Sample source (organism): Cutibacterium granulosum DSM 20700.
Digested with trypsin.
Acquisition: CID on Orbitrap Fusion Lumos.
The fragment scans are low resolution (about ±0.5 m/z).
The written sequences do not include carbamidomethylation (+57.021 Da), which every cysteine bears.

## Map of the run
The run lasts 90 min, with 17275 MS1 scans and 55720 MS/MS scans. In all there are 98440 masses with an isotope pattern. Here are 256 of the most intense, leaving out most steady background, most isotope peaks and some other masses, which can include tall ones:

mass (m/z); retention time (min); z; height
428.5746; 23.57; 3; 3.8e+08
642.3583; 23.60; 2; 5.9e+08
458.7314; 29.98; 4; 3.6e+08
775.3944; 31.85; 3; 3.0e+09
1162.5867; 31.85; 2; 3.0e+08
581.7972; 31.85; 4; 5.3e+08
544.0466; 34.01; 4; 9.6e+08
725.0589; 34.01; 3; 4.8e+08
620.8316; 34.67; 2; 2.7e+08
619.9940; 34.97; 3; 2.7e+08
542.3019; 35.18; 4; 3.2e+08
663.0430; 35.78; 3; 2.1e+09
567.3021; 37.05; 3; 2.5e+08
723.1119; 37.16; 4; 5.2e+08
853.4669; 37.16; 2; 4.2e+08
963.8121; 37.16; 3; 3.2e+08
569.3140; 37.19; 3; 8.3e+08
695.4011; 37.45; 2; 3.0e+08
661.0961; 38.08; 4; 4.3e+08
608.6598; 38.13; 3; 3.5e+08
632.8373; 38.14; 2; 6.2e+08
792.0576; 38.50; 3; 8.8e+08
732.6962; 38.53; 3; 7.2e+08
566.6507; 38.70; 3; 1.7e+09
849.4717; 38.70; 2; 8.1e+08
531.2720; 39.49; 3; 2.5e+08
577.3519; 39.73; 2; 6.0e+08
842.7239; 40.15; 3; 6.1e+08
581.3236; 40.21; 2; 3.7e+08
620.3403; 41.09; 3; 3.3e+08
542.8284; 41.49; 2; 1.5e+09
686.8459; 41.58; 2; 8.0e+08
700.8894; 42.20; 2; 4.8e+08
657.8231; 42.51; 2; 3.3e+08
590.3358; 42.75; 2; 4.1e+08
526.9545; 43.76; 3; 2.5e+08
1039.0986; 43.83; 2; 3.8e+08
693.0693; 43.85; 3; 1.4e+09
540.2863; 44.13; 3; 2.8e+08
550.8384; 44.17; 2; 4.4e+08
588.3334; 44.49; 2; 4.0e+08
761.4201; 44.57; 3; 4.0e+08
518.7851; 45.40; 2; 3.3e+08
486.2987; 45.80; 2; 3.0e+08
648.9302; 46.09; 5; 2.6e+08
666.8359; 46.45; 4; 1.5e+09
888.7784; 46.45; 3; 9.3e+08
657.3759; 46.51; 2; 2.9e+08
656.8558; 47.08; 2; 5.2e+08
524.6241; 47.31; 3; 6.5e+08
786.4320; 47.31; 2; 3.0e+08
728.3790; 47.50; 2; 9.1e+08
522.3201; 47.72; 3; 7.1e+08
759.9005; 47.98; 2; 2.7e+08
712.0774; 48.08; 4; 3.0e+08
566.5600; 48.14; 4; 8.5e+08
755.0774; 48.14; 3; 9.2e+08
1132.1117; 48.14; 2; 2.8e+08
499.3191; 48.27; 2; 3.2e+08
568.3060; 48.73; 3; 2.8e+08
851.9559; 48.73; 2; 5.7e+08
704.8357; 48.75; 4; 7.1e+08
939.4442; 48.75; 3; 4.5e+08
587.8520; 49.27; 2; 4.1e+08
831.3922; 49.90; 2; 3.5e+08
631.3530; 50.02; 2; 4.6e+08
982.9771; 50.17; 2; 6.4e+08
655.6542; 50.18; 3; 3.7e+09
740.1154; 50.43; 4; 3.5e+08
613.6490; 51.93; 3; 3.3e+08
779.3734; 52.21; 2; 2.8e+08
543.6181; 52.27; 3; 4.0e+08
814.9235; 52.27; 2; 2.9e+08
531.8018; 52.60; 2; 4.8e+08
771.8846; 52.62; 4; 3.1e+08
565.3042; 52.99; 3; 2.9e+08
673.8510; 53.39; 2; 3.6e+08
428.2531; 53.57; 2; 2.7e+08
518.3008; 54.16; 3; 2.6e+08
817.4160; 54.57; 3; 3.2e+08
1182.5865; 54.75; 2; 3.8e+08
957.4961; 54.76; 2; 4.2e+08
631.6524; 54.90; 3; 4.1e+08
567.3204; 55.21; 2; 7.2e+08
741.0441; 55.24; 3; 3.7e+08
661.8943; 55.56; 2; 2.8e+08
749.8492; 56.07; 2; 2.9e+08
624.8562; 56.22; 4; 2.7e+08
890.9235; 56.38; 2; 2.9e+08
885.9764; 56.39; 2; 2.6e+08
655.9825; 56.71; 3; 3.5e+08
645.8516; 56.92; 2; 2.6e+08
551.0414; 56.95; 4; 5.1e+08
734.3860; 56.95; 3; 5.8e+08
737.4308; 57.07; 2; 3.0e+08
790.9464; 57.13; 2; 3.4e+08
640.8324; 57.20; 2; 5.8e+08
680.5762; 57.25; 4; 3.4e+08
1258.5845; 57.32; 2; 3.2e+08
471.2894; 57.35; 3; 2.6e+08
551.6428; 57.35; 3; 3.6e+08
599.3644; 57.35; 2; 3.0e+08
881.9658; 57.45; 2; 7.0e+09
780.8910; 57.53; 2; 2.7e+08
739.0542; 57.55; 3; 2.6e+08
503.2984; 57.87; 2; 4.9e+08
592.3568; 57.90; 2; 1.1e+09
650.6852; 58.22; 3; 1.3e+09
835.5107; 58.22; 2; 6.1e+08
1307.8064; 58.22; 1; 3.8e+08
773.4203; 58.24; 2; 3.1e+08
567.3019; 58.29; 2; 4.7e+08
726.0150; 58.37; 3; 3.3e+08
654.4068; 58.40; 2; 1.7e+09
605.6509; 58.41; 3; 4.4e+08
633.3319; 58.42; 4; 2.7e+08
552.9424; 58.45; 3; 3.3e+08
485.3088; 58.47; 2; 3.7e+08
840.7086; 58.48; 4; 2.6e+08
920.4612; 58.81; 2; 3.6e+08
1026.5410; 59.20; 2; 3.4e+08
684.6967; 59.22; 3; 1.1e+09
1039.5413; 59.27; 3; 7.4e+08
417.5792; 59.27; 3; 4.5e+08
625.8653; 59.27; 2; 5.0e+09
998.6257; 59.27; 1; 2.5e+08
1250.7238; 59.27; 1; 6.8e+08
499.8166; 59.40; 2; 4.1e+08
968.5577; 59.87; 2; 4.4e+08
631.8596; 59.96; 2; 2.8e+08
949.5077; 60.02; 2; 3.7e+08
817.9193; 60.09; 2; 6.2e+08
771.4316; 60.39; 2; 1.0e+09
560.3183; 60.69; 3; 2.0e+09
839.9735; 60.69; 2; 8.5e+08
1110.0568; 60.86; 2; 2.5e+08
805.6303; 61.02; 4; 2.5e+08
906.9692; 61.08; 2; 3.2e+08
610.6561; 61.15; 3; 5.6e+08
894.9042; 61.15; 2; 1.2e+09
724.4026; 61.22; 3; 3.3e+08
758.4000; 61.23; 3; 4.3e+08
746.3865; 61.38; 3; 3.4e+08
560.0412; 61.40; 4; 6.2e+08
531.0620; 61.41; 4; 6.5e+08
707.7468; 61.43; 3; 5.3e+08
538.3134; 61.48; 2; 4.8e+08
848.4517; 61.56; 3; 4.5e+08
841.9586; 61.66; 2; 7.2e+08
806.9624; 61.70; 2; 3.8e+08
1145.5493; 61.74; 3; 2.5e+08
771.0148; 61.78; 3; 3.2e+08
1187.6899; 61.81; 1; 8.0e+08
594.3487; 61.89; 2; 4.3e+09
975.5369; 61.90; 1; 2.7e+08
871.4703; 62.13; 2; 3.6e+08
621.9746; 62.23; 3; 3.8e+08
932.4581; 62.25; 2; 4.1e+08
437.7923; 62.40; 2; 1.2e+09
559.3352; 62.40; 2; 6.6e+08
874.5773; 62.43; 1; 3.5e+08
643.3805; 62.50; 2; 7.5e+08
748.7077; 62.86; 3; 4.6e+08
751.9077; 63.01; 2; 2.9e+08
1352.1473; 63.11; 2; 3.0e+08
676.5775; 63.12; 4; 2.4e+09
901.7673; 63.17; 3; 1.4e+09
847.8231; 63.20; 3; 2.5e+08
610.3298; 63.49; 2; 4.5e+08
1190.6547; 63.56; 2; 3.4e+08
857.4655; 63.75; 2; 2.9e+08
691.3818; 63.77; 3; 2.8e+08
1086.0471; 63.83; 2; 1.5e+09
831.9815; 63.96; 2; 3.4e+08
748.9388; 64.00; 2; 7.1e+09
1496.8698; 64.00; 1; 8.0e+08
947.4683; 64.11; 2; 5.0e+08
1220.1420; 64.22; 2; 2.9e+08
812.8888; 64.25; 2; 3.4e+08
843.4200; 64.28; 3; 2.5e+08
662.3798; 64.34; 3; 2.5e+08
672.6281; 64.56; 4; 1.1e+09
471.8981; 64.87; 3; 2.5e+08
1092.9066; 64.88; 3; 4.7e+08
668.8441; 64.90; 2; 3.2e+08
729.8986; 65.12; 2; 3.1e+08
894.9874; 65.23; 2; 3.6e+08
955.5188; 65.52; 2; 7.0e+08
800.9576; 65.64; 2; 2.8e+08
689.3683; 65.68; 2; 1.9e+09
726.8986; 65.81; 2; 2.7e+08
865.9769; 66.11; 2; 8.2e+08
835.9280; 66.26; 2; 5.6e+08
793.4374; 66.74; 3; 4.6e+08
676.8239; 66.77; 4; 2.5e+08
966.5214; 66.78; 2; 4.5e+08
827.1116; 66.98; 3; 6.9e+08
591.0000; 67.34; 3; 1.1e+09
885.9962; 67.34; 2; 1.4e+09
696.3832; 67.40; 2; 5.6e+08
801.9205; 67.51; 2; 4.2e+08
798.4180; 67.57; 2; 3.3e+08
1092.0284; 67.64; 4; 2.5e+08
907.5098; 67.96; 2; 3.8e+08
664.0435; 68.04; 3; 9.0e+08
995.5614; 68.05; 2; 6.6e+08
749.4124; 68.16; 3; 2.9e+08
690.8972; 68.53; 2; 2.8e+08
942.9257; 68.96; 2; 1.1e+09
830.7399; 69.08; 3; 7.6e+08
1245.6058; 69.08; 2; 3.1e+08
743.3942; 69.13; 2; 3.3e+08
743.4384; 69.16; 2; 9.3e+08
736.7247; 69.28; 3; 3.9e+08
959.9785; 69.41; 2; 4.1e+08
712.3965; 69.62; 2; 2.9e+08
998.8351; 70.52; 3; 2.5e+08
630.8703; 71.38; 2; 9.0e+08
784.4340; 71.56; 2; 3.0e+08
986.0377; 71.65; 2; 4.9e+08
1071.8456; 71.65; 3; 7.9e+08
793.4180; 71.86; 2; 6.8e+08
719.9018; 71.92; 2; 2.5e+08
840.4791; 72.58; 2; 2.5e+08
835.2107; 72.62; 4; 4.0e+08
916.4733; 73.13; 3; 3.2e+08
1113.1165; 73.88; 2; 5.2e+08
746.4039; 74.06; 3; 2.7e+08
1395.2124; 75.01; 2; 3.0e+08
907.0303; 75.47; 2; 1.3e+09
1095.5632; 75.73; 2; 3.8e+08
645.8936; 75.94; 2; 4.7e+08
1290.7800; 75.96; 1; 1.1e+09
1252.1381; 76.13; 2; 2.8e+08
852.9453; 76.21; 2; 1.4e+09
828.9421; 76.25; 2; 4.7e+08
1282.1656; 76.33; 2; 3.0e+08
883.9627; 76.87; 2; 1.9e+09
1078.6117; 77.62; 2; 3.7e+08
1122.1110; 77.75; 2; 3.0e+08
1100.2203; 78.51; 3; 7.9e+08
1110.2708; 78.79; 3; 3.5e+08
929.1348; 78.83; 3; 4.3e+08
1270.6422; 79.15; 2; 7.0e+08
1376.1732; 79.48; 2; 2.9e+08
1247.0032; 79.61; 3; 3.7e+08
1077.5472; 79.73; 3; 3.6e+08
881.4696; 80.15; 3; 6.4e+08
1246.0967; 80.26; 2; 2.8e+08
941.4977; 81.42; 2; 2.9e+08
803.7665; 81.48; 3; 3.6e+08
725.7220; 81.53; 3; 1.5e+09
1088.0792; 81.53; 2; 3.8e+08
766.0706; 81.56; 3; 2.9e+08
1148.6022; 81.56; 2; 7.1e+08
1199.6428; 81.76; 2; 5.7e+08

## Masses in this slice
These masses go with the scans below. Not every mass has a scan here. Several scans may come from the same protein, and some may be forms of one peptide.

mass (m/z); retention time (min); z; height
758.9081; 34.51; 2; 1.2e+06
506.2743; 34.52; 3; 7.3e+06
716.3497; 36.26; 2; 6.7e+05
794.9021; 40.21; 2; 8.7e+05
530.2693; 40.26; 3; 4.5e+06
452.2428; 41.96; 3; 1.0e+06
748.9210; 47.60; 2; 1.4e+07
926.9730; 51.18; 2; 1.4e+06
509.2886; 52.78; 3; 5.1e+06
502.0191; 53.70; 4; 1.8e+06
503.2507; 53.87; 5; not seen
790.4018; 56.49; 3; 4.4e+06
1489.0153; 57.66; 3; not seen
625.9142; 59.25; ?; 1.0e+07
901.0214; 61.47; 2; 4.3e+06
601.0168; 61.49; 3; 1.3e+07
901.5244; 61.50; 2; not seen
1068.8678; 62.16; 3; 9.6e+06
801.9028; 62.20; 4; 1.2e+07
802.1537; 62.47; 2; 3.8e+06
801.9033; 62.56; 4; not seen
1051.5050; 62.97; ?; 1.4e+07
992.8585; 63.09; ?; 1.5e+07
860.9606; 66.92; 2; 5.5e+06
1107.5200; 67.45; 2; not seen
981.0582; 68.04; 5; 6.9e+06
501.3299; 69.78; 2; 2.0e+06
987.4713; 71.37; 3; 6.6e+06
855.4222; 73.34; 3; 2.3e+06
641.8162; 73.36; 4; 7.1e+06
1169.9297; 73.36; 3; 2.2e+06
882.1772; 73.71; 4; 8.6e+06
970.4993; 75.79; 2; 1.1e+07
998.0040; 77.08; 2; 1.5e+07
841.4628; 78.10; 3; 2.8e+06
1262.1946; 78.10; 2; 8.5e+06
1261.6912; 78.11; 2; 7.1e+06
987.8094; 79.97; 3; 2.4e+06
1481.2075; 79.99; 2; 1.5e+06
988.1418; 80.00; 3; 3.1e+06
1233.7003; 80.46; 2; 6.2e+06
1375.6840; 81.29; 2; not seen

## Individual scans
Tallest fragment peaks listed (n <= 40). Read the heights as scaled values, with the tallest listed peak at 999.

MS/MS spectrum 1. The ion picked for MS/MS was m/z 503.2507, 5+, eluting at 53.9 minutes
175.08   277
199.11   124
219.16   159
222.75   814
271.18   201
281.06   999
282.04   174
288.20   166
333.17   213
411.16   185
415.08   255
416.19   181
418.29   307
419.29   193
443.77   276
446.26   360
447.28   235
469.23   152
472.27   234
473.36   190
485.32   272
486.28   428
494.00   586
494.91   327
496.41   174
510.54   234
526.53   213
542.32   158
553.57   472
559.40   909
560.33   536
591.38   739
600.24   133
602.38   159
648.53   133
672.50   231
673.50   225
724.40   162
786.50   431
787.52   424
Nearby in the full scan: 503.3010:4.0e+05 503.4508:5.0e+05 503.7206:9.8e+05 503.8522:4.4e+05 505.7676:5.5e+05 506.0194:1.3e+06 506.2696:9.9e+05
What each peak is: no ion series assigned
Top hit: no peptide assigned

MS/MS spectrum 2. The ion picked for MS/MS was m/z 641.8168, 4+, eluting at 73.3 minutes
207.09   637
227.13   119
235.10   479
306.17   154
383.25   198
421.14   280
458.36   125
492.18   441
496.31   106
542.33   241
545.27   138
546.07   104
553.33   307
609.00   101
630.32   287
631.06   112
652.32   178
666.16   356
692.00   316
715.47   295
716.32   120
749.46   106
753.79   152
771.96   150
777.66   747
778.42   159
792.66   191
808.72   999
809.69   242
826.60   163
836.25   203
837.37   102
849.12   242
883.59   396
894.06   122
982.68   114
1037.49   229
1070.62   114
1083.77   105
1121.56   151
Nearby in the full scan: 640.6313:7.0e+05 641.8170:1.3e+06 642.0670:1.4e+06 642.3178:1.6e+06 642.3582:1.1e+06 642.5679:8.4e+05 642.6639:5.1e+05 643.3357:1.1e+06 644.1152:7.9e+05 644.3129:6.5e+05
What each peak is: 545.27 (y9 2+); 630.32 (y11 2+ +GI); 666.16 (y12 2+ +A); 808.72 (y15 2+ +GDL); 1037.49 (y20 2+); 692.00 (y20 3+); 715.47 (y21 3+ +A); 753.79 (y22 3+ +D); 777.66 (y23 3+ +A); 826.60 (y24 3+ +F); 235.10 (b2 +SF); 306.17 (b3 +A); 421.14 (b4 +D); 492.18 (b5 +A); 836.25 (b9); 207.09 (a2); 837.37 (b9 isotope)
Top hit: SFADAN(+0.98)GDGIGDLAGIVDHVDHLVR
Estimated confidence: 0.45
Also possible: none
From: Alpha-amylase (L860_07270, A0A9X5LT95), if the peptide is right

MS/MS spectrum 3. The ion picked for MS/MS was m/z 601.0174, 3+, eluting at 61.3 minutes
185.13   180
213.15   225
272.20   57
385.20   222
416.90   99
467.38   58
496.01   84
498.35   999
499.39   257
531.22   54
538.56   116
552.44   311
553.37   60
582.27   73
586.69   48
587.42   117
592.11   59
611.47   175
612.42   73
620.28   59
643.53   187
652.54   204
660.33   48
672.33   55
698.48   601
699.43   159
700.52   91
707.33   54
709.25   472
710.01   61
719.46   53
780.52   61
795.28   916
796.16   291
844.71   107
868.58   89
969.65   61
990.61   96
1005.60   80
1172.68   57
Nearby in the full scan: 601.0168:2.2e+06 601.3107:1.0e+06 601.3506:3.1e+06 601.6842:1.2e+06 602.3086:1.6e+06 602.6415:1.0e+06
What each peak is: 498.35 (y4); 611.47 (y5 +L); 698.48 (y6 +S); 868.58 (y8 +GI); 969.65 (y9 +T); 592.11 (y11 2+ +NV); 660.33 (y12 2+ +H); 709.25 (y13 2+ +P); 795.28 (y15 2+ +GD); 844.71 (y16 2+ +V); 213.15 (b2 +IV); 385.20 (b4 +GD); 416.90 (b8 2+); 467.38 (b9 2+ +T); 990.61 (b10 +G); 496.01 (b10 2+); 552.44 (b11 2+ +I); 652.54 (b13 2+ +SL); 1172.68 (b12-H2O); 643.53 (b13-H2O 2+); 185.13 (a2); 499.39 (y4 isotope); 612.42 (y5 isotope); 699.43 (y6 isotope)
Top hit: IVGDPHNVTGISLPLLR
Estimated confidence: 0.99
Also possible: none
From: Nucleoside triphosphate pyrophosphatase (H641_06885, U1GGQ6)

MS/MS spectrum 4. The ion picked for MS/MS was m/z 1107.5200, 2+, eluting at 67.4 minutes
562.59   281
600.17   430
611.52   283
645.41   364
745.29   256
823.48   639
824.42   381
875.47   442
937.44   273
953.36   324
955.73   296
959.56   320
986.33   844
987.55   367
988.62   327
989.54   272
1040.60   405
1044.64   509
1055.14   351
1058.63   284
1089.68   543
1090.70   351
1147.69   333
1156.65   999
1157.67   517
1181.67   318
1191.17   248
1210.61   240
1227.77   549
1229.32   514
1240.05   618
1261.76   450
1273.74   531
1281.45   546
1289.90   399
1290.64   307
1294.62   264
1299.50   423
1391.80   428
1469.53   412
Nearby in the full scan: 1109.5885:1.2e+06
What each peak is: 823.48 (y8); 1156.65 (y11 +GLY); 1227.77 (y12 +A); 1058.63 (b11); 1391.80 (b14 +GLY); 1210.61 (y12-NH3); 1040.60 (b11-H2O); 959.56 (a10); 824.42 (y8 isotope); 1157.67 (y11 isotope)
Top hit: VGTLGVEMEAAGLYGCAMAEGK
Estimated confidence: 0.60
Also possible: none
From: Uridine phosphorylase (H641_09295, U1GA23), if the peptide is right

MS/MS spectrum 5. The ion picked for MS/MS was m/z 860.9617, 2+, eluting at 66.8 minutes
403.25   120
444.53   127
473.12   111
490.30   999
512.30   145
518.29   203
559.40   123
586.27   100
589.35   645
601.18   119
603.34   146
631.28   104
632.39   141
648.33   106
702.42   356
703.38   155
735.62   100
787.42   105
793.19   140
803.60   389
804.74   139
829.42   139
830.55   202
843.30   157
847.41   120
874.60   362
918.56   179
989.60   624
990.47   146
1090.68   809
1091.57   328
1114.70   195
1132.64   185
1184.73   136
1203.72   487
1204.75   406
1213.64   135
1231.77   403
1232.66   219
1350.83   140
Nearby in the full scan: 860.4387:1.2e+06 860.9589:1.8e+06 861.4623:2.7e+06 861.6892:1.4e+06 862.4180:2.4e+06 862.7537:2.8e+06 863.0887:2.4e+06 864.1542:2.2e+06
What each peak is: 403.25 (y3 +EVR); 490.30 (y4 +S); 589.35 (y5 +V); 702.42 (y6 +L); 803.60 (y7 +T); 874.60 (y8 +A); 989.60 (y9 +D); 1090.68 (y10 +T); 1203.72 (y11 +L); 1350.83 (y12 +F); 518.29 (b5); 631.28 (b6 +L); 847.41 (b8 +TD); 918.56 (b9 +A); 1132.64 (b11 +TL); 1231.77 (b12 +V); 829.42 (b8-H2O); 1114.70 (b11-H2O); 1213.64 (b12-H2O); 603.34 (a6); 703.38 (y6 isotope); 804.74 (y7 isotope); 990.47 (y9 isotope); 1091.57 (y10 isotope); 1204.75 (y11 isotope); 1232.66 (b12 isotope)
Top hit: IAEGFLTDATLVSEVR
Estimated confidence: 0.99
Also possible: none
From: Uridine phosphorylase (H641_09295, U1GA23)

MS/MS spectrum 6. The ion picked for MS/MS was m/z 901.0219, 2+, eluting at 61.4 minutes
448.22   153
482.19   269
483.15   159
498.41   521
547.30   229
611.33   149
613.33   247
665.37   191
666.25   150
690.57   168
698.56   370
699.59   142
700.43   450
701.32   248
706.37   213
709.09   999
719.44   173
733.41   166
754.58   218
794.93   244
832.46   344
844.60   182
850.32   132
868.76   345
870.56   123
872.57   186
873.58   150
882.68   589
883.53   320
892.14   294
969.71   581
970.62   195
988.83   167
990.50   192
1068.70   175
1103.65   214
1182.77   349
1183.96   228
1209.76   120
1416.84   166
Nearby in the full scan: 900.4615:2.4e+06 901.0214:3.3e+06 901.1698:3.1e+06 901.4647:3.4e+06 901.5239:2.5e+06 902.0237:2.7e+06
Same neutral mass as scan 3, at another charge and at about the same time. Recurring here: scan 3's b10, y4, y6, y8, y9, y13 2+, y15 2+ and y16 2+.
What each peak is: 498.41 (y4); 698.56 (y6 +SL); 868.76 (y8 +GI); 969.71 (y9 +T); 1068.70 (y10 +V); 1182.77 (y11 +N); 1416.84 (y13 +PH); 709.09 (y13 2+); 794.93 (y15 2+ +GD); 844.60 (y16 2+ +V); 482.19 (b5); 733.41 (b7 +HN); 832.46 (b8 +V); 990.50 (b10 +TG); 1103.65 (b11 +I); 892.14 (parent-H2O 2+); 699.59 (y6 isotope); 970.62 (y9 isotope); 1183.96 (y11 isotope)
Top hit: IVGDPHNVTGISLPLLR
Estimated confidence: 0.99
Also possible: none
From: Nucleoside triphosphate pyrophosphatase (H641_06885, U1GGQ6)

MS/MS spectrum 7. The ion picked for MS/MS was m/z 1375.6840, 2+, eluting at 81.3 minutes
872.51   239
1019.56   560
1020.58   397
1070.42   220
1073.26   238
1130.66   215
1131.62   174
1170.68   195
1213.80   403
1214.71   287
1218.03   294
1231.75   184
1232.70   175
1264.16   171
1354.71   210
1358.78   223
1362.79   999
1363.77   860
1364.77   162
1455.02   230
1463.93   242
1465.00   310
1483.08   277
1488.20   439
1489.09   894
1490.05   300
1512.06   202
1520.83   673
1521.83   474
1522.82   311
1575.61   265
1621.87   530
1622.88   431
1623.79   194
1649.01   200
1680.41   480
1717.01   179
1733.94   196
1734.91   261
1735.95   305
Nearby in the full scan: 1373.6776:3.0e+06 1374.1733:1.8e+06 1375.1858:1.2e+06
What each peak is: no ion series assigned
Top hit: not identified

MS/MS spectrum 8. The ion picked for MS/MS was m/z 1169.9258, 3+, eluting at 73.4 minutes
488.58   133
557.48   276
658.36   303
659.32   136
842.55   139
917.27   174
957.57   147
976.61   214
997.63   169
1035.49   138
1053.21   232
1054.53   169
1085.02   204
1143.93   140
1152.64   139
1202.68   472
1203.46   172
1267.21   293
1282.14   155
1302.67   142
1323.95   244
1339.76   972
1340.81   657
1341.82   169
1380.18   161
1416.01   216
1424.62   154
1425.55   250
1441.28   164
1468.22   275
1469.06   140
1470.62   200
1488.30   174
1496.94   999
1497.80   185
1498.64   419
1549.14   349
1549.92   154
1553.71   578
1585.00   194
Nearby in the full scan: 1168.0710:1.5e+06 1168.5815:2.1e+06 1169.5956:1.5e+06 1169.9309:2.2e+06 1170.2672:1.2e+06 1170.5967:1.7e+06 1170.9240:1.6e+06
What each peak is: no ion series assigned
Top hit: none found

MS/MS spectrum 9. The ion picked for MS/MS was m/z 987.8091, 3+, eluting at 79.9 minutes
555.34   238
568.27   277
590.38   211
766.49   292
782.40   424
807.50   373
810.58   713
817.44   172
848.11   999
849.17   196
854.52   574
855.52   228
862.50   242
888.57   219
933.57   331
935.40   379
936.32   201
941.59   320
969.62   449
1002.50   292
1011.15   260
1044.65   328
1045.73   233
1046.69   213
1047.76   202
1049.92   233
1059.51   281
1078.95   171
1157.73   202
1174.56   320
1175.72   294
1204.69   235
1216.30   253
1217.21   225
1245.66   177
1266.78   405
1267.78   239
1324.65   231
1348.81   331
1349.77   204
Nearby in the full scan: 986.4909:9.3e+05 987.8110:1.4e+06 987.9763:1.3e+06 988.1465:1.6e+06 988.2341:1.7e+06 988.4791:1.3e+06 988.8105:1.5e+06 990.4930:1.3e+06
What each peak is: 568.27 (y4); 782.40 (y6 +DV); 1002.50 (y8 +GY); 1059.51 (y9 +G); 1174.56 (y10 +D); 1245.66 (y11 +A); 807.50 (y15 2+); 1011.15 (y18 2+ +PFY); 555.34 (b6); 854.52 (b8 +WL); 941.59 (b9 +S); 1348.81 (b12 +PFY); 1157.73 (a11); 855.52 (b8 isotope); 1175.72 (y10 isotope); 1349.77 (b12 isotope)
Top hit: LGVDAVWLSPFYPSALADGGYDVDDYR
Estimated confidence: 0.90
Also possible: none
From: Alpha-amylase (L860_07270, A0A9X5LT95)

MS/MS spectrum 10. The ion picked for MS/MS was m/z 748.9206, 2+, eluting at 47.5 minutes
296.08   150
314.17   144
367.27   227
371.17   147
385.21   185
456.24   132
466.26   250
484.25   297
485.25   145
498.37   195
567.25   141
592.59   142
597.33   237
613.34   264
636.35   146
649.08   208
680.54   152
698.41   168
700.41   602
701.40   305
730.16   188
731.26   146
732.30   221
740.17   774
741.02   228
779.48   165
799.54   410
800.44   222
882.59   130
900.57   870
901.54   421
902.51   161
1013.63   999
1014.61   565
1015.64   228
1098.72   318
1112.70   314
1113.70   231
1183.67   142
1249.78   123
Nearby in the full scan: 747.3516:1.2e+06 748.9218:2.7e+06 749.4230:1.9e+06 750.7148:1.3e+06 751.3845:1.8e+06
What each peak is: 498.37 (y4); 613.34 (y5 +D); 700.41 (y6 +S); 799.54 (y7 +V); 900.57 (y8 +T); 1013.63 (y9 +L); 1112.70 (y10 +V); 1183.67 (y11 +A); 592.59 (y11 2+); 649.08 (y12 2+ +L); 314.17 (b3 +EAL); 385.21 (b4 +A); 484.25 (b5 +V); 597.33 (b6 +L); 698.41 (b7 +T); 1249.78 (b12); 882.59 (y8-H2O); 367.27 (b4-H2O); 466.26 (b5-H2O); 680.54 (b7-H2O); 779.48 (b8-H2O); 456.24 (a5); 740.17 (parent-H2O 2+); 701.40 (y6 isotope); 800.44 (y7 isotope); 901.54 (y8 isotope); 1014.61 (y9 isotope); 1113.70 (y10 isotope)
Top hit: EALAVLTVSDHLTK
Estimated confidence: 0.99
Also possible: none
From: Uridine phosphorylase (H641_09295, U1GA23)

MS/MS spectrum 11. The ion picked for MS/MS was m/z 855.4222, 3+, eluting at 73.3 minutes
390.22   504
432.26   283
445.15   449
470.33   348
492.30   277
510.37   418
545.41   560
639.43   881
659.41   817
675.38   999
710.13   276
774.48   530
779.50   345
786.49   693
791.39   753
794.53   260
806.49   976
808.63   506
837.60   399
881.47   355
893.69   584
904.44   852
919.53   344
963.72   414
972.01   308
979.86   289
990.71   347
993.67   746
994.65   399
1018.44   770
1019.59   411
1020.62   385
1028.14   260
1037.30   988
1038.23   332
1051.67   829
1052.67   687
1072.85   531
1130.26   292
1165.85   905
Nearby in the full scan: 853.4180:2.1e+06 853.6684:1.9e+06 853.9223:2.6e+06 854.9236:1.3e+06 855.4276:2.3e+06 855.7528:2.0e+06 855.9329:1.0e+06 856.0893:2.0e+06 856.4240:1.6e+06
What each peak is: 639.43 (y5); 990.71 (y8 +DHV); 808.63 (y15 2+); 893.69 (y17 2+ +GI); 979.86 (y19 2+ +GD); 1037.30 (y20 2+ +N(+0.98)); 1072.85 (y21 2+ +A); 1130.26 (y22 2+ +D); 1165.85 (y23 2+ +A); 492.30 (b5); 963.72 (b20 2+); 1028.14 (y20-H2O 2+)
Top hit: SFADAN(+0.98)GDGIGDLAGIVDHVDHLVR
Estimated confidence: 0.75
Also possible: none
From: Alpha-amylase (L860_07270, A0A9X5LT95), if the peptide is right

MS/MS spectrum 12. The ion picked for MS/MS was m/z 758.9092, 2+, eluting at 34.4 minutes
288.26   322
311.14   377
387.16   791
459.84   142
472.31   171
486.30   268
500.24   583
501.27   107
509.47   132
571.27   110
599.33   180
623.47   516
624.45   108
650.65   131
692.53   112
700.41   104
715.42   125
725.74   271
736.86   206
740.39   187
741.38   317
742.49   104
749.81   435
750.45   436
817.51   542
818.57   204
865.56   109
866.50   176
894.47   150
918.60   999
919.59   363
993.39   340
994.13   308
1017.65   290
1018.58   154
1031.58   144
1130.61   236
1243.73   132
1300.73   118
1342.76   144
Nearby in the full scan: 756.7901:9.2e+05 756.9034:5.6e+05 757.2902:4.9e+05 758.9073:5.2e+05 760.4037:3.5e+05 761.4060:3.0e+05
What each peak is: 486.30 (y4); 623.47 (y5 +H); 817.51 (y7 +GH); 918.60 (y8 +T); 459.84 (y8 2+); 1017.65 (y9 +V); 509.47 (y9 2+); 387.16 (b4); 500.24 (b5 +L); 599.33 (b6 +V); 700.41 (b7 +T); 894.47 (b9 +GH); 1031.58 (b10 +H); 1130.61 (b11 +V); 1342.76 (b13 +IV); 1300.73 (y12-H2O); 740.39 (b8-NH3); 472.31 (a5); 571.27 (a6); 866.50 (a9); 1243.73 (b12 or y11-H2O); 749.81 (parent-H2O 2+); 501.27 (b5 isotope); 624.45 (y5 isotope); 818.57 (y7 isotope); 919.59 (y8 isotope); 1018.58 (y9 isotope)
Top hit: (-17.03)-QSGMLVTGHHVIVR
Estimated confidence: 0.99
Also possible: none
From: Nucleoside triphosphate pyrophosphatase (H641_06885, U1GGQ6)

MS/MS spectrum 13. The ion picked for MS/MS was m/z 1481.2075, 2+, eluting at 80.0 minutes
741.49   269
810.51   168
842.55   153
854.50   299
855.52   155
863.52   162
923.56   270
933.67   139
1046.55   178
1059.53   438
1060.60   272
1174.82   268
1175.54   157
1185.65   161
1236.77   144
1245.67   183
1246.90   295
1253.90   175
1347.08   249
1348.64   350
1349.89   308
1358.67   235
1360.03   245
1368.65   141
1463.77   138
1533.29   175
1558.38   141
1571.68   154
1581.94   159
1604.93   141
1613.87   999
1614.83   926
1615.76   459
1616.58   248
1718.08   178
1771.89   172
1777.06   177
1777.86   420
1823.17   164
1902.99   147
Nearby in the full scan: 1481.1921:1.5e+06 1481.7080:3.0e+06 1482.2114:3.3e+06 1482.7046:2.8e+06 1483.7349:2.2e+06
The same neutral mass as scan 9, at another charge and at about the same time. Shared peaks include that scan's b8, b12, y9 and y11.
What each peak is: 1059.53 (y9); 1245.67 (y11 +AD); 1358.67 (y12 +L); 1613.87 (y15 +PSA); 1777.06 (y16 +Y); 1253.90 (y22 2+); 1347.08 (y24 2+ +DA); 741.49 (b7); 854.50 (b8 +L); 1185.65 (b11 +SPF); 1348.64 (b12 +Y); 1902.99 (b18); 923.56 (b9-H2O); 855.52 (b8 isotope); 1060.60 (y9 isotope); 1614.83 (y15 isotope)
Top hit: LGVDAVWLSPFYPSALADGGYDVDDYR
Estimated confidence: 0.90
Also possible: none
From: Alpha-amylase (L860_07270, A0A9X5LT95)

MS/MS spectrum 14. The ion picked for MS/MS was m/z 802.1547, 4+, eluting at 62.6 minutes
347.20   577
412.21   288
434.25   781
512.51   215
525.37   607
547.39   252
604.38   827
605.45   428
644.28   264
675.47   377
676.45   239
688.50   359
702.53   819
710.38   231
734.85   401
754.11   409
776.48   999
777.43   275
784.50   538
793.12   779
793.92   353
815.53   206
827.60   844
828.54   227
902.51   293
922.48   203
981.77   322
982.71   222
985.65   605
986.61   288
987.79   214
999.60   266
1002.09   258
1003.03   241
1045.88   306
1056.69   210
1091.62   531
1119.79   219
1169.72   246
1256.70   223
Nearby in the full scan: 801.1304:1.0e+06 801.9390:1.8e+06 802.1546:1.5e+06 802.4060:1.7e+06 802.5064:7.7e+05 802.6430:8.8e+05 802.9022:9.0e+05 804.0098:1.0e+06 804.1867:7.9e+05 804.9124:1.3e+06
What each peak is: 985.65 (y9); 754.11 (y13 2+); 1002.09 (y17 2+); 1045.88 (y18 2+ +S); 776.48 (b16 2+); 981.77 (b19 2+ +FYT); 412.21 (y4-H2O); 922.48 (b18-H2O 2+); 827.60 (y22 3+ or y14 2+); 986.61 (y9 isotope)
Top hit: ASGATTHVGSVFSSDFFYTTRPEVTEGLIK selected as M+1
Estimated confidence: 0.90
Also possible: none
From: Uridine phosphorylase (H641_09295, U1GA23)

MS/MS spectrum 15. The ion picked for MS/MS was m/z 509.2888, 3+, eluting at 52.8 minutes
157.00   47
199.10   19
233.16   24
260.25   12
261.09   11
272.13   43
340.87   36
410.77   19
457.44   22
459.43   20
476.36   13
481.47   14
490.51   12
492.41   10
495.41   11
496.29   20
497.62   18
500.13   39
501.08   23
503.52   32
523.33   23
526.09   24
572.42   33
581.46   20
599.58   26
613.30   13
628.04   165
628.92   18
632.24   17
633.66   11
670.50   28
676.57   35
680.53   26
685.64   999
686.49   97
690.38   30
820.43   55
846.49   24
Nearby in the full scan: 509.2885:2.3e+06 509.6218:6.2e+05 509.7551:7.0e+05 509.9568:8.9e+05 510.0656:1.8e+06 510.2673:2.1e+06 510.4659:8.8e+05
What each peak is: 680.53 (y6); 340.87 (y6 2+); 526.09 (y9 2+ +RVD); 599.58 (y10 2+ +F); 628.04 (y11 2+ +G); 685.64 (y12 2+ +D); 272.13 (b3 +GVD); 846.49 (b8); 690.38 (b13 2+); 676.57 (y12-H2O 2+); 503.52 (parent-H2O 3+)
Top hit: GVDGFRVDVAHLLK
Estimated confidence: 0.99
Also possible: none
From: Alpha-amylase (L860_07270, A0A9X5LT95)

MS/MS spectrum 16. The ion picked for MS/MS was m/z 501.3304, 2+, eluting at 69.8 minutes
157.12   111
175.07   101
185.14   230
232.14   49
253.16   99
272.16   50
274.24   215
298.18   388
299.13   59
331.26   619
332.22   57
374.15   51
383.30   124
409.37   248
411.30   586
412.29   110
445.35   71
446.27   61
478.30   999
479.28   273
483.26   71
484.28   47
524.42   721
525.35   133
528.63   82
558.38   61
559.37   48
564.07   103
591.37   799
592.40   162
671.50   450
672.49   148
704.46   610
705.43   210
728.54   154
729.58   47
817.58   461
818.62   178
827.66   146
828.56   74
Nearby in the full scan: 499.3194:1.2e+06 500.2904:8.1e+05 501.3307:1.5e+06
What each peak is: 175.07 (y1 +R); 274.24 (y2 +V); 331.26 (y3 +G); 478.30 (y4 +F); 591.37 (y5 +I); 704.46 (y6 +L); 817.58 (y7 +L); 409.37 (y7 2+); 185.14 (b2 +AL); 298.18 (b3 +L); 411.30 (b4 +L); 524.42 (b5 +I); 671.50 (b6 +F); 728.54 (b7 +G); 827.66 (b8 +V); 383.30 (a4); 157.12 (a2 or y1-H2O); 412.29 (b4 isotope); 479.28 (y4 isotope); 525.35 (b5 isotope); 592.40 (y5 isotope); 672.49 (b6 isotope); 705.43 (y6 isotope); 729.58 (b7 isotope); 818.62 (y7 isotope); 828.56 (b8 isotope)
Top hit: ALLLIFGVR
Estimated confidence: 0.99
Also possible: none
From: Aldolase (L860_06580, A0A9X5R138)

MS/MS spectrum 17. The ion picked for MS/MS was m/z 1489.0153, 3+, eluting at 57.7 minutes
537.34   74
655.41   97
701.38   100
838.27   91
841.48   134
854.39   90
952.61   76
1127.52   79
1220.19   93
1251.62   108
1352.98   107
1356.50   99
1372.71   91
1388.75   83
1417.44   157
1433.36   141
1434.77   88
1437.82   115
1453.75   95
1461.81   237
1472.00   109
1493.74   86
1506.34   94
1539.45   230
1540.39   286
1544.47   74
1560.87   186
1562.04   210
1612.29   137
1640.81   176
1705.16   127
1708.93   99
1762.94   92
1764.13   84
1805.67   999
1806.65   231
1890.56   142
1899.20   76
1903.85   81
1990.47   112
What each peak is: no ion series assigned
Top hit: unknown

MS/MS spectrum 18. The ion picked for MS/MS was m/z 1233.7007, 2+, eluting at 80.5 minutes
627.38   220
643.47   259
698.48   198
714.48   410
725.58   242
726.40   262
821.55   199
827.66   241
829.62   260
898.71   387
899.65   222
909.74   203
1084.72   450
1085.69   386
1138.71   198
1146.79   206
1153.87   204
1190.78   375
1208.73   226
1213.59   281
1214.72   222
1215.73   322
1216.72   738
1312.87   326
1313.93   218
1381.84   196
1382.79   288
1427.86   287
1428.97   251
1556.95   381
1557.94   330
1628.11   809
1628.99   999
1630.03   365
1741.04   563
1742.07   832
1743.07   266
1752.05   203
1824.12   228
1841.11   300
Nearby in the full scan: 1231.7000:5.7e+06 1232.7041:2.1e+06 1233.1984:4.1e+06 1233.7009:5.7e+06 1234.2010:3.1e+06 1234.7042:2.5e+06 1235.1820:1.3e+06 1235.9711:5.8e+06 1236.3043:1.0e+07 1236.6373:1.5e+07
What each peak is: no ion series assigned
Top hit: no peptide assigned

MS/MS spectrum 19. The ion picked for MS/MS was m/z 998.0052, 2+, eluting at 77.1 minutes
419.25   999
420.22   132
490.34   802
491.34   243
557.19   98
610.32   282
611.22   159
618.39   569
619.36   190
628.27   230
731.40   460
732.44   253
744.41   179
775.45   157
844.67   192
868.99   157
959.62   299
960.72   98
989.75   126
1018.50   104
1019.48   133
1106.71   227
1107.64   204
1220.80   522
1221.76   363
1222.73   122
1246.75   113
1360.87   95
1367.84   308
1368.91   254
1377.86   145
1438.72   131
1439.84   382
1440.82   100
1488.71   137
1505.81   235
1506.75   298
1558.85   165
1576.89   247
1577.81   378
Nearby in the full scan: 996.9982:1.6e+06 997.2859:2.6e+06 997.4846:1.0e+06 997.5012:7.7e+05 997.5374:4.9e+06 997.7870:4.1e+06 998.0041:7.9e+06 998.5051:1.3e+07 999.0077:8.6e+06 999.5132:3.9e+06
What each peak is: 419.25 (y3 +PFR); 490.34 (y4 +A); 618.39 (y5 +Q); 731.40 (y6 +L); 844.67 (y7 +L); 959.62 (y8 +D); 1106.71 (y9 +F); 1220.80 (y10 +N); 1367.84 (y11 +F); 1438.72 (y12 +A); 868.99 (y15 2+ +LGQ); 557.19 (b5); 628.27 (b6 +A); 775.45 (b7 +F); 1377.86 (b12); 1505.81 (b13 +Q); 1576.89 (b14 +A); 610.32 (b6-H2O); 1018.50 (b9-H2O); 1019.48 (b9-NH3); 1488.71 (b13-NH3); 1558.85 (b14-H2O); 420.22 (y3 isotope); 491.34 (y4 isotope); 619.36 (y5 isotope); 732.44 (y6 isotope); 960.72 (y8 isotope); 1221.76 (y10 isotope); 1368.91 (y11 isotope)
Top hit: EELGQAFNFDLLQAPFR
Estimated confidence: 0.99
Also possible: none
From: Alpha-amylase (L860_07270, A0A9X5LT95)

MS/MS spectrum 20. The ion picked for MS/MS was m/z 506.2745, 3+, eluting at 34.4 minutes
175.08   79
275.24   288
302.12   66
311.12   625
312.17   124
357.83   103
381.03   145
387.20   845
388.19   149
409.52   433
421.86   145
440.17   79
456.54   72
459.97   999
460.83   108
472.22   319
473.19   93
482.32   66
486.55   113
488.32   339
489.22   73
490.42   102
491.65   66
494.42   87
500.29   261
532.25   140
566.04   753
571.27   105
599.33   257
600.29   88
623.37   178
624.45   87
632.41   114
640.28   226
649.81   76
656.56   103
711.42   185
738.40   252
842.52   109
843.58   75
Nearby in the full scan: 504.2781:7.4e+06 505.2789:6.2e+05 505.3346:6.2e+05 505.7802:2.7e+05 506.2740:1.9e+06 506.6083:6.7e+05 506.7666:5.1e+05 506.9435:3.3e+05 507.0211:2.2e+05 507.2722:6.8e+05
The same neutral mass as scan 12, in a different charge state and at about the same time. Shared peaks include scan 12's b4, b5, b6, y5 and y8 2+.
What each peak is: 175.08 (y1 +R); 623.37 (y5); 381.03 (y6 2+ +H); 409.52 (y7 2+ +G); 459.97 (y8 2+ +T); 387.20 (b4); 500.29 (b5 +L); 599.33 (b6 +V); 482.32 (b5-H2O); 566.04 (y10 2+ or b11 2+); 388.19 (b4 isotope); 600.29 (b6 isotope); 624.45 (y5 isotope)
Top hit: (-17.03)-QSGMLVTGHHVIVR
Estimated confidence: 0.99
Also possible: none
From: Nucleoside triphosphate pyrophosphatase (H641_06885, U1GGQ6)

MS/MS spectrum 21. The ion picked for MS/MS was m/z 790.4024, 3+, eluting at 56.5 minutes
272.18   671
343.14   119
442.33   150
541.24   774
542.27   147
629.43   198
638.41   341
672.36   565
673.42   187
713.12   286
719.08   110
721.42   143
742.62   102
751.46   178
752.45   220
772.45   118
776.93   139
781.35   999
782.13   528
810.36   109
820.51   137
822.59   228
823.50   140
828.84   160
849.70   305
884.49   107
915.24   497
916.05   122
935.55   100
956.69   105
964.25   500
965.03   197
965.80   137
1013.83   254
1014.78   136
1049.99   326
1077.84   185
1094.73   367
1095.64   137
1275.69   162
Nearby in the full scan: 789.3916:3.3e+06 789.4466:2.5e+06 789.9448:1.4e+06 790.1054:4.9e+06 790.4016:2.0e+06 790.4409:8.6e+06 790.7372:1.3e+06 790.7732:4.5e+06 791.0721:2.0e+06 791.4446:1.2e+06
What each peak is: 272.18 (y2 +PR); 541.24 (y5 +PGD); 672.36 (y6 +M); 884.49 (y8 +VL); 1094.73 (y10 +PL); 822.59 (b8); 1275.69 (b13); 638.41 (b13 2+); 849.70 (b17 2+); 915.24 (b18 2+ +M); 1049.99 (b21 2+ +PGD); 629.43 (b13-H2O 2+); 542.27 (y5 isotope); 673.42 (y6 isotope); 823.50 (b8 isotope); 1095.64 (y10 isotope)
Top hit: ATPHNTAEPGDIAPLVLMPGDPR
Estimated confidence: 0.90
Also possible: none
From: Uridine phosphorylase (H641_09295, U1GA23)

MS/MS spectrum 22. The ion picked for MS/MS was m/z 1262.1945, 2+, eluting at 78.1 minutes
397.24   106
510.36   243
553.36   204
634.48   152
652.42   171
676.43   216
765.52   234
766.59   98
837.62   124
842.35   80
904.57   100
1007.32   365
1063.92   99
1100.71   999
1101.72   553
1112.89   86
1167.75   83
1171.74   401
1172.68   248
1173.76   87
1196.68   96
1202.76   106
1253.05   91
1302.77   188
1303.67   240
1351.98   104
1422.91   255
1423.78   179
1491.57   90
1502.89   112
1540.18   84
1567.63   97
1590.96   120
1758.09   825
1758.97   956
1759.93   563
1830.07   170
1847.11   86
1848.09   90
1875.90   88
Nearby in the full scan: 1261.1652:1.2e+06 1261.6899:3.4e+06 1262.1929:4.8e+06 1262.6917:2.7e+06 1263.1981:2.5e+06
What each peak is: 676.43 (y5); 904.57 (y7 +EV); 1100.71 (y9 +PV); 1171.74 (y10 +A); 1302.77 (y11 +M); 1502.89 (y13 +SL); 1758.09 (y16 +PAS); 1007.32 (y19 2+ +PSA); 1063.92 (y20 2+ +L); 510.36 (b5); 765.52 (b8 +PSA); 1351.98 (b14); 1422.91 (b15 +A); 1847.11 (b19); 1202.76 (b13-H2O); 1253.05 (parent-H2O 2+); 766.59 (b8 isotope); 1101.72 (y9 isotope); 1172.68 (y10 isotope); 1423.78 (b15 isotope); 1758.97 (y16 isotope); 1848.09 (b19 isotope)
Top hit: LIAVLPSAPASSLMAPVEVMIQER selected as M+1
Estimated confidence: 0.90
Also possible: none
From: Aldolase (L860_06580, A0A9X5R138)

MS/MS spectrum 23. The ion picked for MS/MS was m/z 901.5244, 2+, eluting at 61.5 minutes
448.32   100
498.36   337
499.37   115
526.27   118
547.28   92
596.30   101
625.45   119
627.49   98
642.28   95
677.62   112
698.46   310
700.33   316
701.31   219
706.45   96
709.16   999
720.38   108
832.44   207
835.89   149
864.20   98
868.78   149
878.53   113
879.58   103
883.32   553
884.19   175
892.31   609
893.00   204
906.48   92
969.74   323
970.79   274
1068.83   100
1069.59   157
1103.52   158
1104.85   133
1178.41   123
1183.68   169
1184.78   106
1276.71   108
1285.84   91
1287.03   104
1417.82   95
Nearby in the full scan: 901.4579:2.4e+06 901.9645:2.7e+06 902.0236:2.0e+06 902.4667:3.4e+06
What each peak is: 498.36 (y4); 698.46 (y6 +SL); 969.74 (y9 +TGI); 1068.83 (y10 +V); 709.16 (y13 2+ +PHN); 832.44 (b8); 1103.52 (b11 +TGI); 892.31 (parent-H2O 2+); 499.37 (y4 isotope)
Top hit: IVGDPHNVTGISLPLLR selected as M+1
Estimated confidence: 0.95
Also possible: none
From: Nucleoside triphosphate pyrophosphatase (H641_06885, U1GGQ6)

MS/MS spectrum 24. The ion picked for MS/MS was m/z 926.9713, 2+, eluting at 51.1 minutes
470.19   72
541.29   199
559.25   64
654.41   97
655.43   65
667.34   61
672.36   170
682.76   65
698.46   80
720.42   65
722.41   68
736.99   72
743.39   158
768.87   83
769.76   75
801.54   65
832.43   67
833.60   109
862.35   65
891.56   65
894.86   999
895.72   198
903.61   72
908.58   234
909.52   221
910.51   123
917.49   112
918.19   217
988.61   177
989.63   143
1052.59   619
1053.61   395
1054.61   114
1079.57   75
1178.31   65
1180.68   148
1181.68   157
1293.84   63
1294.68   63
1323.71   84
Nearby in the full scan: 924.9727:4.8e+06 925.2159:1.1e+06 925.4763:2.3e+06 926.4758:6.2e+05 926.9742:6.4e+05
What each peak is: 1052.59 (y8); 1180.68 (y9 +K); 1293.84 (y10 +L); 768.87 (y13 2+ +GDA); 833.60 (y14 2+ +E); 559.25 (b6); 672.36 (b7 +L); 470.19 (b5-H2O); 541.29 (b6-H2O); 654.41 (b7-H2O); 917.49 (parent-H2O 2+); 1053.61 (y8 isotope); 1294.68 (y10 isotope)
Top hit: SVEGDALKPYM(+15.99)WAQLK selected as M+1
Estimated confidence: 0.90
Also possible: none
From: Ferric nitrobindin-like protein (H641_05520, U1GIN8)

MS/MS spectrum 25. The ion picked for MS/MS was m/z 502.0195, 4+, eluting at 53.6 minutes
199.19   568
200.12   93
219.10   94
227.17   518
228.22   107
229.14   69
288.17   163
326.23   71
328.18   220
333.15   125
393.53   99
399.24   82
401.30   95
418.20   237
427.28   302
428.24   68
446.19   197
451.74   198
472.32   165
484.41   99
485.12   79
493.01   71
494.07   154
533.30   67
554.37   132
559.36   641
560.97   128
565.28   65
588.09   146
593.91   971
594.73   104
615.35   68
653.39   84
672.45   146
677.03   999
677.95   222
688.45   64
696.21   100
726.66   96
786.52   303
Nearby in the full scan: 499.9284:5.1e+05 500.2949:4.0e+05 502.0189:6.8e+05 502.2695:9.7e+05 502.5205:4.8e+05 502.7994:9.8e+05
What each peak is: 677.03 (y12 2+); 726.66 (y13 2+ +V); 560.97 (y15 3+ +DI); 593.91 (y16 3+ +V); 227.17 (b2 +LI); 326.23 (b3 +V); 554.37 (b5 +DI); 653.39 (b6 +V); 418.20 (y3-NH3); 615.35 (b12-H2O 2+); 199.19 (a2); 451.74 (y8 2+ or y12 3+)
Top hit: LIVDIVPN(+0.98)HTGSGHELFR
Estimated confidence: 0.40
Also possible: none
From: Alpha-amylase (L860_07270, A0A9X5LT95), if the peptide is right

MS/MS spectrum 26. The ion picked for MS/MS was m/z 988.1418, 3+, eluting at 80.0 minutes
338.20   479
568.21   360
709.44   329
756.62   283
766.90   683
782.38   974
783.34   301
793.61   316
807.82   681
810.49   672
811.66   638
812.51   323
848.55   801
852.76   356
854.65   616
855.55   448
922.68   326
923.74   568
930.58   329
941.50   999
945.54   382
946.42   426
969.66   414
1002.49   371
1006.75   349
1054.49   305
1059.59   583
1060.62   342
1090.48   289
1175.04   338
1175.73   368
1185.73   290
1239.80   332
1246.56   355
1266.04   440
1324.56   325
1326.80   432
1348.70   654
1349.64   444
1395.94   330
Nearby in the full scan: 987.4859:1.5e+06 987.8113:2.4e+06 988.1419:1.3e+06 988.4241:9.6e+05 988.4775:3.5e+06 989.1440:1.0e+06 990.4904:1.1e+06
What each peak is: 338.20 (y2 +YR); 568.21 (y4 +DD); 782.38 (y6 +DV); 945.54 (y7 +Y); 1002.49 (y8 +G); 1059.59 (y9 +G); 807.82 (y15 2+); 1054.49 (y19 2+); 854.65 (b8); 941.50 (b9 +S); 1185.73 (b11 +PF); 1348.70 (b12 +Y); 766.90 (b14 2+ +PS); 1090.48 (b21 2+); 793.61 (b15-H2O 2+); 783.34 (y6 isotope); 1060.62 (y9 isotope); 1349.64 (b12 isotope)
Top hit: LGVDAVWLSPFYPSALADGGYDVDDYR selected as M+1
Estimated confidence: 0.90
Also possible: none
From: Alpha-amylase (L860_07270, A0A9X5LT95)

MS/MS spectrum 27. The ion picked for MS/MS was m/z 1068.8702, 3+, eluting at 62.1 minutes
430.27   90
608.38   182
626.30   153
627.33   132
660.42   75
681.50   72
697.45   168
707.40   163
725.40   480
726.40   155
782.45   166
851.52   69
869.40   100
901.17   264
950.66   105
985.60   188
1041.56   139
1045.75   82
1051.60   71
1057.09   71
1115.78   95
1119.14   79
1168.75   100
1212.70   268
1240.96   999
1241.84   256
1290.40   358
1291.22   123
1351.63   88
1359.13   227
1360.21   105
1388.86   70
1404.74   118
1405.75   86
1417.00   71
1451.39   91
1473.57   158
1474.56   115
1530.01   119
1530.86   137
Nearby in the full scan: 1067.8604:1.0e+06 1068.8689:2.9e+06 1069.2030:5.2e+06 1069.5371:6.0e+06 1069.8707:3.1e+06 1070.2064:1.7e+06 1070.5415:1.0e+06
What each peak is: 430.27 (y4); 660.42 (y6 +TE); 985.60 (y9 +PEV); 901.17 (y15 2+); 1045.75 (y18 2+ +SSD); 1119.14 (y19 2+ +F); 1168.75 (y20 2+ +V); 1240.96 (y22 2+ +GS); 1290.40 (y23 2+ +V); 1359.13 (y24 2+ +H); 626.30 (b7); 725.40 (b8 +V); 782.45 (b9 +G); 869.40 (b10 +S); 1404.74 (b15); 1417.00 (b27 2+); 1473.57 (b28 2+ +L); 1530.01 (b29 2+ +I); 608.38 (b7-H2O); 707.40 (b8-H2O); 851.52 (b10-H2O); 697.45 (y18 3+ or a8); 726.40 (b8 isotope); 1405.75 (b15 isotope)
Top hit: ASGATTHVGSVFSSDFFYTTRPEVTEGLIK
Estimated confidence: 0.90
Also possible: none
From: Uridine phosphorylase (H641_09295, U1GA23)

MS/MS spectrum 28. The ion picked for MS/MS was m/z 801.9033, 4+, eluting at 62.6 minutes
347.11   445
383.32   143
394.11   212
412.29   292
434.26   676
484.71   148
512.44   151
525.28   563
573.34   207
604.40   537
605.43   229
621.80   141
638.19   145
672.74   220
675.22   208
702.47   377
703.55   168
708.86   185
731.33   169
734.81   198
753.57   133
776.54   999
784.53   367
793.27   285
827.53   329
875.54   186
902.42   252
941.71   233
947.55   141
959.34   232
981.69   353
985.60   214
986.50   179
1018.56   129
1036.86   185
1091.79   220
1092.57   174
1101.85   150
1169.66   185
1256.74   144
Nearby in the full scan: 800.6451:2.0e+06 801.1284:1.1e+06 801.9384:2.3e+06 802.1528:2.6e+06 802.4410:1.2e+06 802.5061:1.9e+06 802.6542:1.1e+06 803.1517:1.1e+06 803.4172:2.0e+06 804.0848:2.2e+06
What each peak is: 985.60 (y9); 621.80 (y11 2+ +TR); 484.71 (b11 2+); 776.54 (b16 2+); 981.69 (b19 2+ +FYT); 412.29 (y4-H2O); 827.53 (y22 3+ or y14 2+)
Top hit: ASGATTHVGSVFSSDFFYTTRPEVTEGLIK
Estimated confidence: 0.60
Also possible: none
From: Uridine phosphorylase (H641_09295, U1GA23), if the peptide is right

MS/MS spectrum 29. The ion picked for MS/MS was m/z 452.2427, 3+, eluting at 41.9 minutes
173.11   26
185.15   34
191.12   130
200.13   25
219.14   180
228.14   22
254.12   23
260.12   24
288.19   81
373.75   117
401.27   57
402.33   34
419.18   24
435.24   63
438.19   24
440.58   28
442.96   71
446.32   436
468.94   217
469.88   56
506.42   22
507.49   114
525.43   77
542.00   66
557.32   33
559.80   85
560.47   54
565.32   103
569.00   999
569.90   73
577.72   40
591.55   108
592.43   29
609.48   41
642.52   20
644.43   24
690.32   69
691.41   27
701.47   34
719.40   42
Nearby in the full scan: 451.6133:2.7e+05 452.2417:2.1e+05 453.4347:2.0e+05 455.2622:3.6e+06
What each peak is: 288.19 (y2 +LR); 468.94 (y8 2+); 569.00 (y10 2+ +SL); 219.14 (b2 +AF); 419.18 (b4 +SL); 559.80 (y10-H2O 2+); 373.75 (y10-H2O 3+); 401.27 (b4-H2O); 191.12 (a2); 446.32 (parent-H2O 3+)
Top hit: AFSLPAHDVELR
Estimated confidence: 0.99
Also possible: none
From: Aldolase (L860_06580, A0A9X5R138)

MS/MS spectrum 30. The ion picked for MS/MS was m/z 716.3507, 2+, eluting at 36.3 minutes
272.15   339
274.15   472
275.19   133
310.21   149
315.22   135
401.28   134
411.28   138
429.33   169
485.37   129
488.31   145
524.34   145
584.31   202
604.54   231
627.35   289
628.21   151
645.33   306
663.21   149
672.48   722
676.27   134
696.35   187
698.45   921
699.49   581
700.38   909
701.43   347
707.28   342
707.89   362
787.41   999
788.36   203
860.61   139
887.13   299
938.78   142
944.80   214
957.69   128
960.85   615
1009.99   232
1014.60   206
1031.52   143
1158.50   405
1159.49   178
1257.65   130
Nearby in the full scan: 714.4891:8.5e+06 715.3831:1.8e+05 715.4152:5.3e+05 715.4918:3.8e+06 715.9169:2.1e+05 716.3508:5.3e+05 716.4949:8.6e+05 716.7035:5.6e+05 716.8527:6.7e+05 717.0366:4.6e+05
What each peak is: 274.15 (y2 +VR); 488.31 (y4 +VD); 700.38 (y6 +PD); 787.41 (y7 +S); 957.69 (y9 +GL); 1014.60 (y10 +G); 645.33 (b7); 1158.50 (b12); 627.35 (b7-H2O); 1257.65 (b13 or y12-H2O); 707.28 (parent-H2O 2+); 628.21 (b7-H2O isotope); 701.43 (y6 isotope); 788.36 (y7 isotope); 1159.49 (b12 isotope)
Top hit: VGTCGGLSPDVDVR
Estimated confidence: 0.99
Also possible: none
From: Uridine phosphorylase (H641_09295, U1GA23)

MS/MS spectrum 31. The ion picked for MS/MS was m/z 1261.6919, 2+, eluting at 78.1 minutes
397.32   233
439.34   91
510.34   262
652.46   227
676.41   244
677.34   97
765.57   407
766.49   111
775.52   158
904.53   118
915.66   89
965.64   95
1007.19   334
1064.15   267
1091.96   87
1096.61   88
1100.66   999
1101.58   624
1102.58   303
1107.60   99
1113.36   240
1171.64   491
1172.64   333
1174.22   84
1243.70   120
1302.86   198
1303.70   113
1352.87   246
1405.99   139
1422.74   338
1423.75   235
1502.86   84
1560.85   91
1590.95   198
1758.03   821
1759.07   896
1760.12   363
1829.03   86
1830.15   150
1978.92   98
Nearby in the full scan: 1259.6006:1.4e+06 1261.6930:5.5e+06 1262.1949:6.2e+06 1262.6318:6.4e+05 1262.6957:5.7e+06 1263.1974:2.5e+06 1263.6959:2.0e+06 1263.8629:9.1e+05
What each peak is: 676.41 (y5); 775.52 (y6 +V); 904.53 (y7 +E); 1100.66 (y9 +PV); 1171.64 (y10 +A); 1302.86 (y11 +M); 1502.86 (y13 +SL); 1758.03 (y16 +PAS); 1829.03 (y17 +A); 1007.19 (y19 2+ +PS); 1113.36 (y21 2+ +VL); 397.32 (b4); 510.34 (b5 +L); 765.57 (b8 +PSA); 1107.60 (b12); 1422.74 (b15 +LMA); 915.66 (b10-H2O); 1590.95 (a17); 677.34 (y5 isotope); 766.49 (b8 isotope); 1101.58 (y9 isotope); 1172.64 (y10 isotope); 1303.70 (y11 isotope); 1423.75 (b15 isotope); 1759.07 (y16 isotope)
Top hit: LIAVLPSAPASSLMAPVEVMIQER
Estimated confidence: 0.99
Also possible: none
From: Aldolase (L860_06580, A0A9X5R138)

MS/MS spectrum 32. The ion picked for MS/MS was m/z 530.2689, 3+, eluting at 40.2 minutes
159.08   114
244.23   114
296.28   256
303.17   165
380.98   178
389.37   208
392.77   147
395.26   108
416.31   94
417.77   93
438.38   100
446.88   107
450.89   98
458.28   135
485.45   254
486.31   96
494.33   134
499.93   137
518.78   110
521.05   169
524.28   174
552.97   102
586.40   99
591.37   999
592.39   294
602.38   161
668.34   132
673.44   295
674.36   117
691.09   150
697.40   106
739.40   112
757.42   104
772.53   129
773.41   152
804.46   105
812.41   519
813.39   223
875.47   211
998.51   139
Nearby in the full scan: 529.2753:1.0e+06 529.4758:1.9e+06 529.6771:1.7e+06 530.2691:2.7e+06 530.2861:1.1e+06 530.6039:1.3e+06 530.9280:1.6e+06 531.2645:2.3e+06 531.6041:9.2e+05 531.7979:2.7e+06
What each peak is: 244.23 (y2 +PK); 494.33 (y4 +IH); 591.37 (y5 +P); 296.28 (y5 2+); 389.37 (y6 2+ +W); 446.88 (y7 2+ +D); 552.97 (y9 2+ +PD); 691.09 (y11 2+ +LY); 485.45 (b4); 697.40 (b6 +PD); 812.41 (b7 +D); 998.51 (b8 +W); 499.93 (b8 2+); 673.44 (b11 2+ +PIH); 875.47 (y7-NH3); 524.28 (parent-H2O 3+); 159.08 (immonium W); 486.31 (b4 isotope); 592.39 (y5 isotope); 813.39 (b7 isotope)
Top hit: AHLYPDDWPIHPK
Estimated confidence: 0.99
Also possible: none
From: Peptide deformylase (def, U1FGQ6)

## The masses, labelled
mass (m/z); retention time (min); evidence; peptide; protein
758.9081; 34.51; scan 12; (-17.03)-QSGMLVTGHHVIVR; Nucleoside triphosphate pyrophosphatase (U1GGQ6)
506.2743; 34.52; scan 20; (-17.03)-QSGMLVTGHHVIVR; Nucleoside triphosphate pyrophosphatase (U1GGQ6)
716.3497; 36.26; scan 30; VGTCGGLSPDVDVR; Uridine phosphorylase (U1GA23)
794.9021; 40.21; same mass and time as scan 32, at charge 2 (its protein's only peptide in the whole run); AHLYPDDWPIHPK; def (rests on one peptide)
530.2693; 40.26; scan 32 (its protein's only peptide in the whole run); AHLYPDDWPIHPK; def (rests on one peptide)
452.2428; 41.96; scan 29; AFSLPAHDVELR; Aldolase (A0A9X5R138)
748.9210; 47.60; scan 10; EALAVLTVSDHLTK; Uridine phosphorylase (U1GA23)
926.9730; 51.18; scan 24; SVEGDALKPYM(+15.99)WAQLK selected as M+1; Ferric nitrobindin-like protein (U1GIN8)
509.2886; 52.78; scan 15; GVDGFRVDVAHLLK; Alpha-amylase (A0A9X5LT95)
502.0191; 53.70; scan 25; LIVDIVPN(+0.98)HTGSGHELFR (only a guess); Alpha-amylase (A0A9X5LT95), if the peptide is right
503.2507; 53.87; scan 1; unknown; -
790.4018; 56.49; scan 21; ATPHNTAEPGDIAPLVLMPGDPR; Uridine phosphorylase (U1GA23)
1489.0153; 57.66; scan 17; unknown; -
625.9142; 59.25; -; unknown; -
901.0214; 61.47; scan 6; IVGDPHNVTGISLPLLR; Nucleoside triphosphate pyrophosphatase (U1GGQ6)
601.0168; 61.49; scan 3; IVGDPHNVTGISLPLLR; Nucleoside triphosphate pyrophosphatase (U1GGQ6)
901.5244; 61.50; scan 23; IVGDPHNVTGISLPLLR selected as M+1; Nucleoside triphosphate pyrophosphatase (U1GGQ6)
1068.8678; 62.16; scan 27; ASGATTHVGSVFSSDFFYTTRPEVTEGLIK; Uridine phosphorylase (U1GA23)
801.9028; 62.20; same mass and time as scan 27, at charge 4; ASGATTHVGSVFSSDFFYTTRPEVTEGLIK; Uridine phosphorylase (U1GA23)
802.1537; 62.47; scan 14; ASGATTHVGSVFSSDFFYTTRPEVTEGLIK selected as M+1; Uridine phosphorylase (U1GA23)
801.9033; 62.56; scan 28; ASGATTHVGSVFSSDFFYTTRPEVTEGLIK (uncertain); Uridine phosphorylase (U1GA23), if the peptide is right
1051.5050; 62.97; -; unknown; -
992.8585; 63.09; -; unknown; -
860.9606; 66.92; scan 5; IAEGFLTDATLVSEVR; Uridine phosphorylase (U1GA23)
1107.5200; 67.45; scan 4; VGTLGVEMEAAGLYGCAMAEGK (uncertain); Uridine phosphorylase (U1GA23), if the peptide is right
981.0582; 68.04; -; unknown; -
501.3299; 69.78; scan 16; ALLLIFGVR; Aldolase (A0A9X5R138)
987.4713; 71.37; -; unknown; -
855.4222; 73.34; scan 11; SFADAN(+0.98)GDGIGDLAGIVDHVDHLVR (uncertain); Alpha-amylase (A0A9X5LT95), if the peptide is right
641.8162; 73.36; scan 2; SFADAN(+0.98)GDGIGDLAGIVDHVDHLVR (only a guess); Alpha-amylase (A0A9X5LT95), if the peptide is right
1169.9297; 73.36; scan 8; unknown; -
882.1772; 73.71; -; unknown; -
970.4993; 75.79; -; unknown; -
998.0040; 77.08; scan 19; EELGQAFNFDLLQAPFR; Alpha-amylase (A0A9X5LT95)
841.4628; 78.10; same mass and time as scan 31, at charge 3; LIAVLPSAPASSLMAPVEVMIQER; Aldolase (A0A9X5R138)
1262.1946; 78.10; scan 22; LIAVLPSAPASSLMAPVEVMIQER selected as M+1; Aldolase (A0A9X5R138)
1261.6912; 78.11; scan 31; LIAVLPSAPASSLMAPVEVMIQER; Aldolase (A0A9X5R138)
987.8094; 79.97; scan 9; LGVDAVWLSPFYPSALADGGYDVDDYR; Alpha-amylase (A0A9X5LT95)
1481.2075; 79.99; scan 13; LGVDAVWLSPFYPSALADGGYDVDDYR; Alpha-amylase (A0A9X5LT95)
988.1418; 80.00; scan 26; LGVDAVWLSPFYPSALADGGYDVDDYR selected as M+1; Alpha-amylase (A0A9X5LT95)
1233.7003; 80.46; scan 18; unknown; -
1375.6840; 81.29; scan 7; unknown; -

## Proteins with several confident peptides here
- Scans 3, 6, 12, 20 and 23: 2 peptides of Nucleoside triphosphate pyrophosphatase (H641_06885, U1GGQ6). These scans cover residues 101-114 and 169-185 of its 204 residues.
- Scans 5, 10, 14, 21, 27 and 30: 5 peptides of Uridine phosphorylase (H641_09295, U1GA23). These scans cover residues 2-24, 29-44, 89-102, 144-173 and 196-209 of its 236 residues. Scans 4 and 28 may belong here too.
- Scans 9, 13, 15, 19 and 26: 3 peptides of Alpha-amylase (L860_07270, A0A9X5LT95). These scans cover residues 48-74, 195-208 and 277-293 of its 537 residues. Scans 2, 11 and 25 may belong here too.
- Scans 16, 22, 29 and 31: 3 peptides of Aldolase (L860_06580, A0A9X5R138). These scans cover residues 24-47, 50-61 and 63-71 of its 222 residues.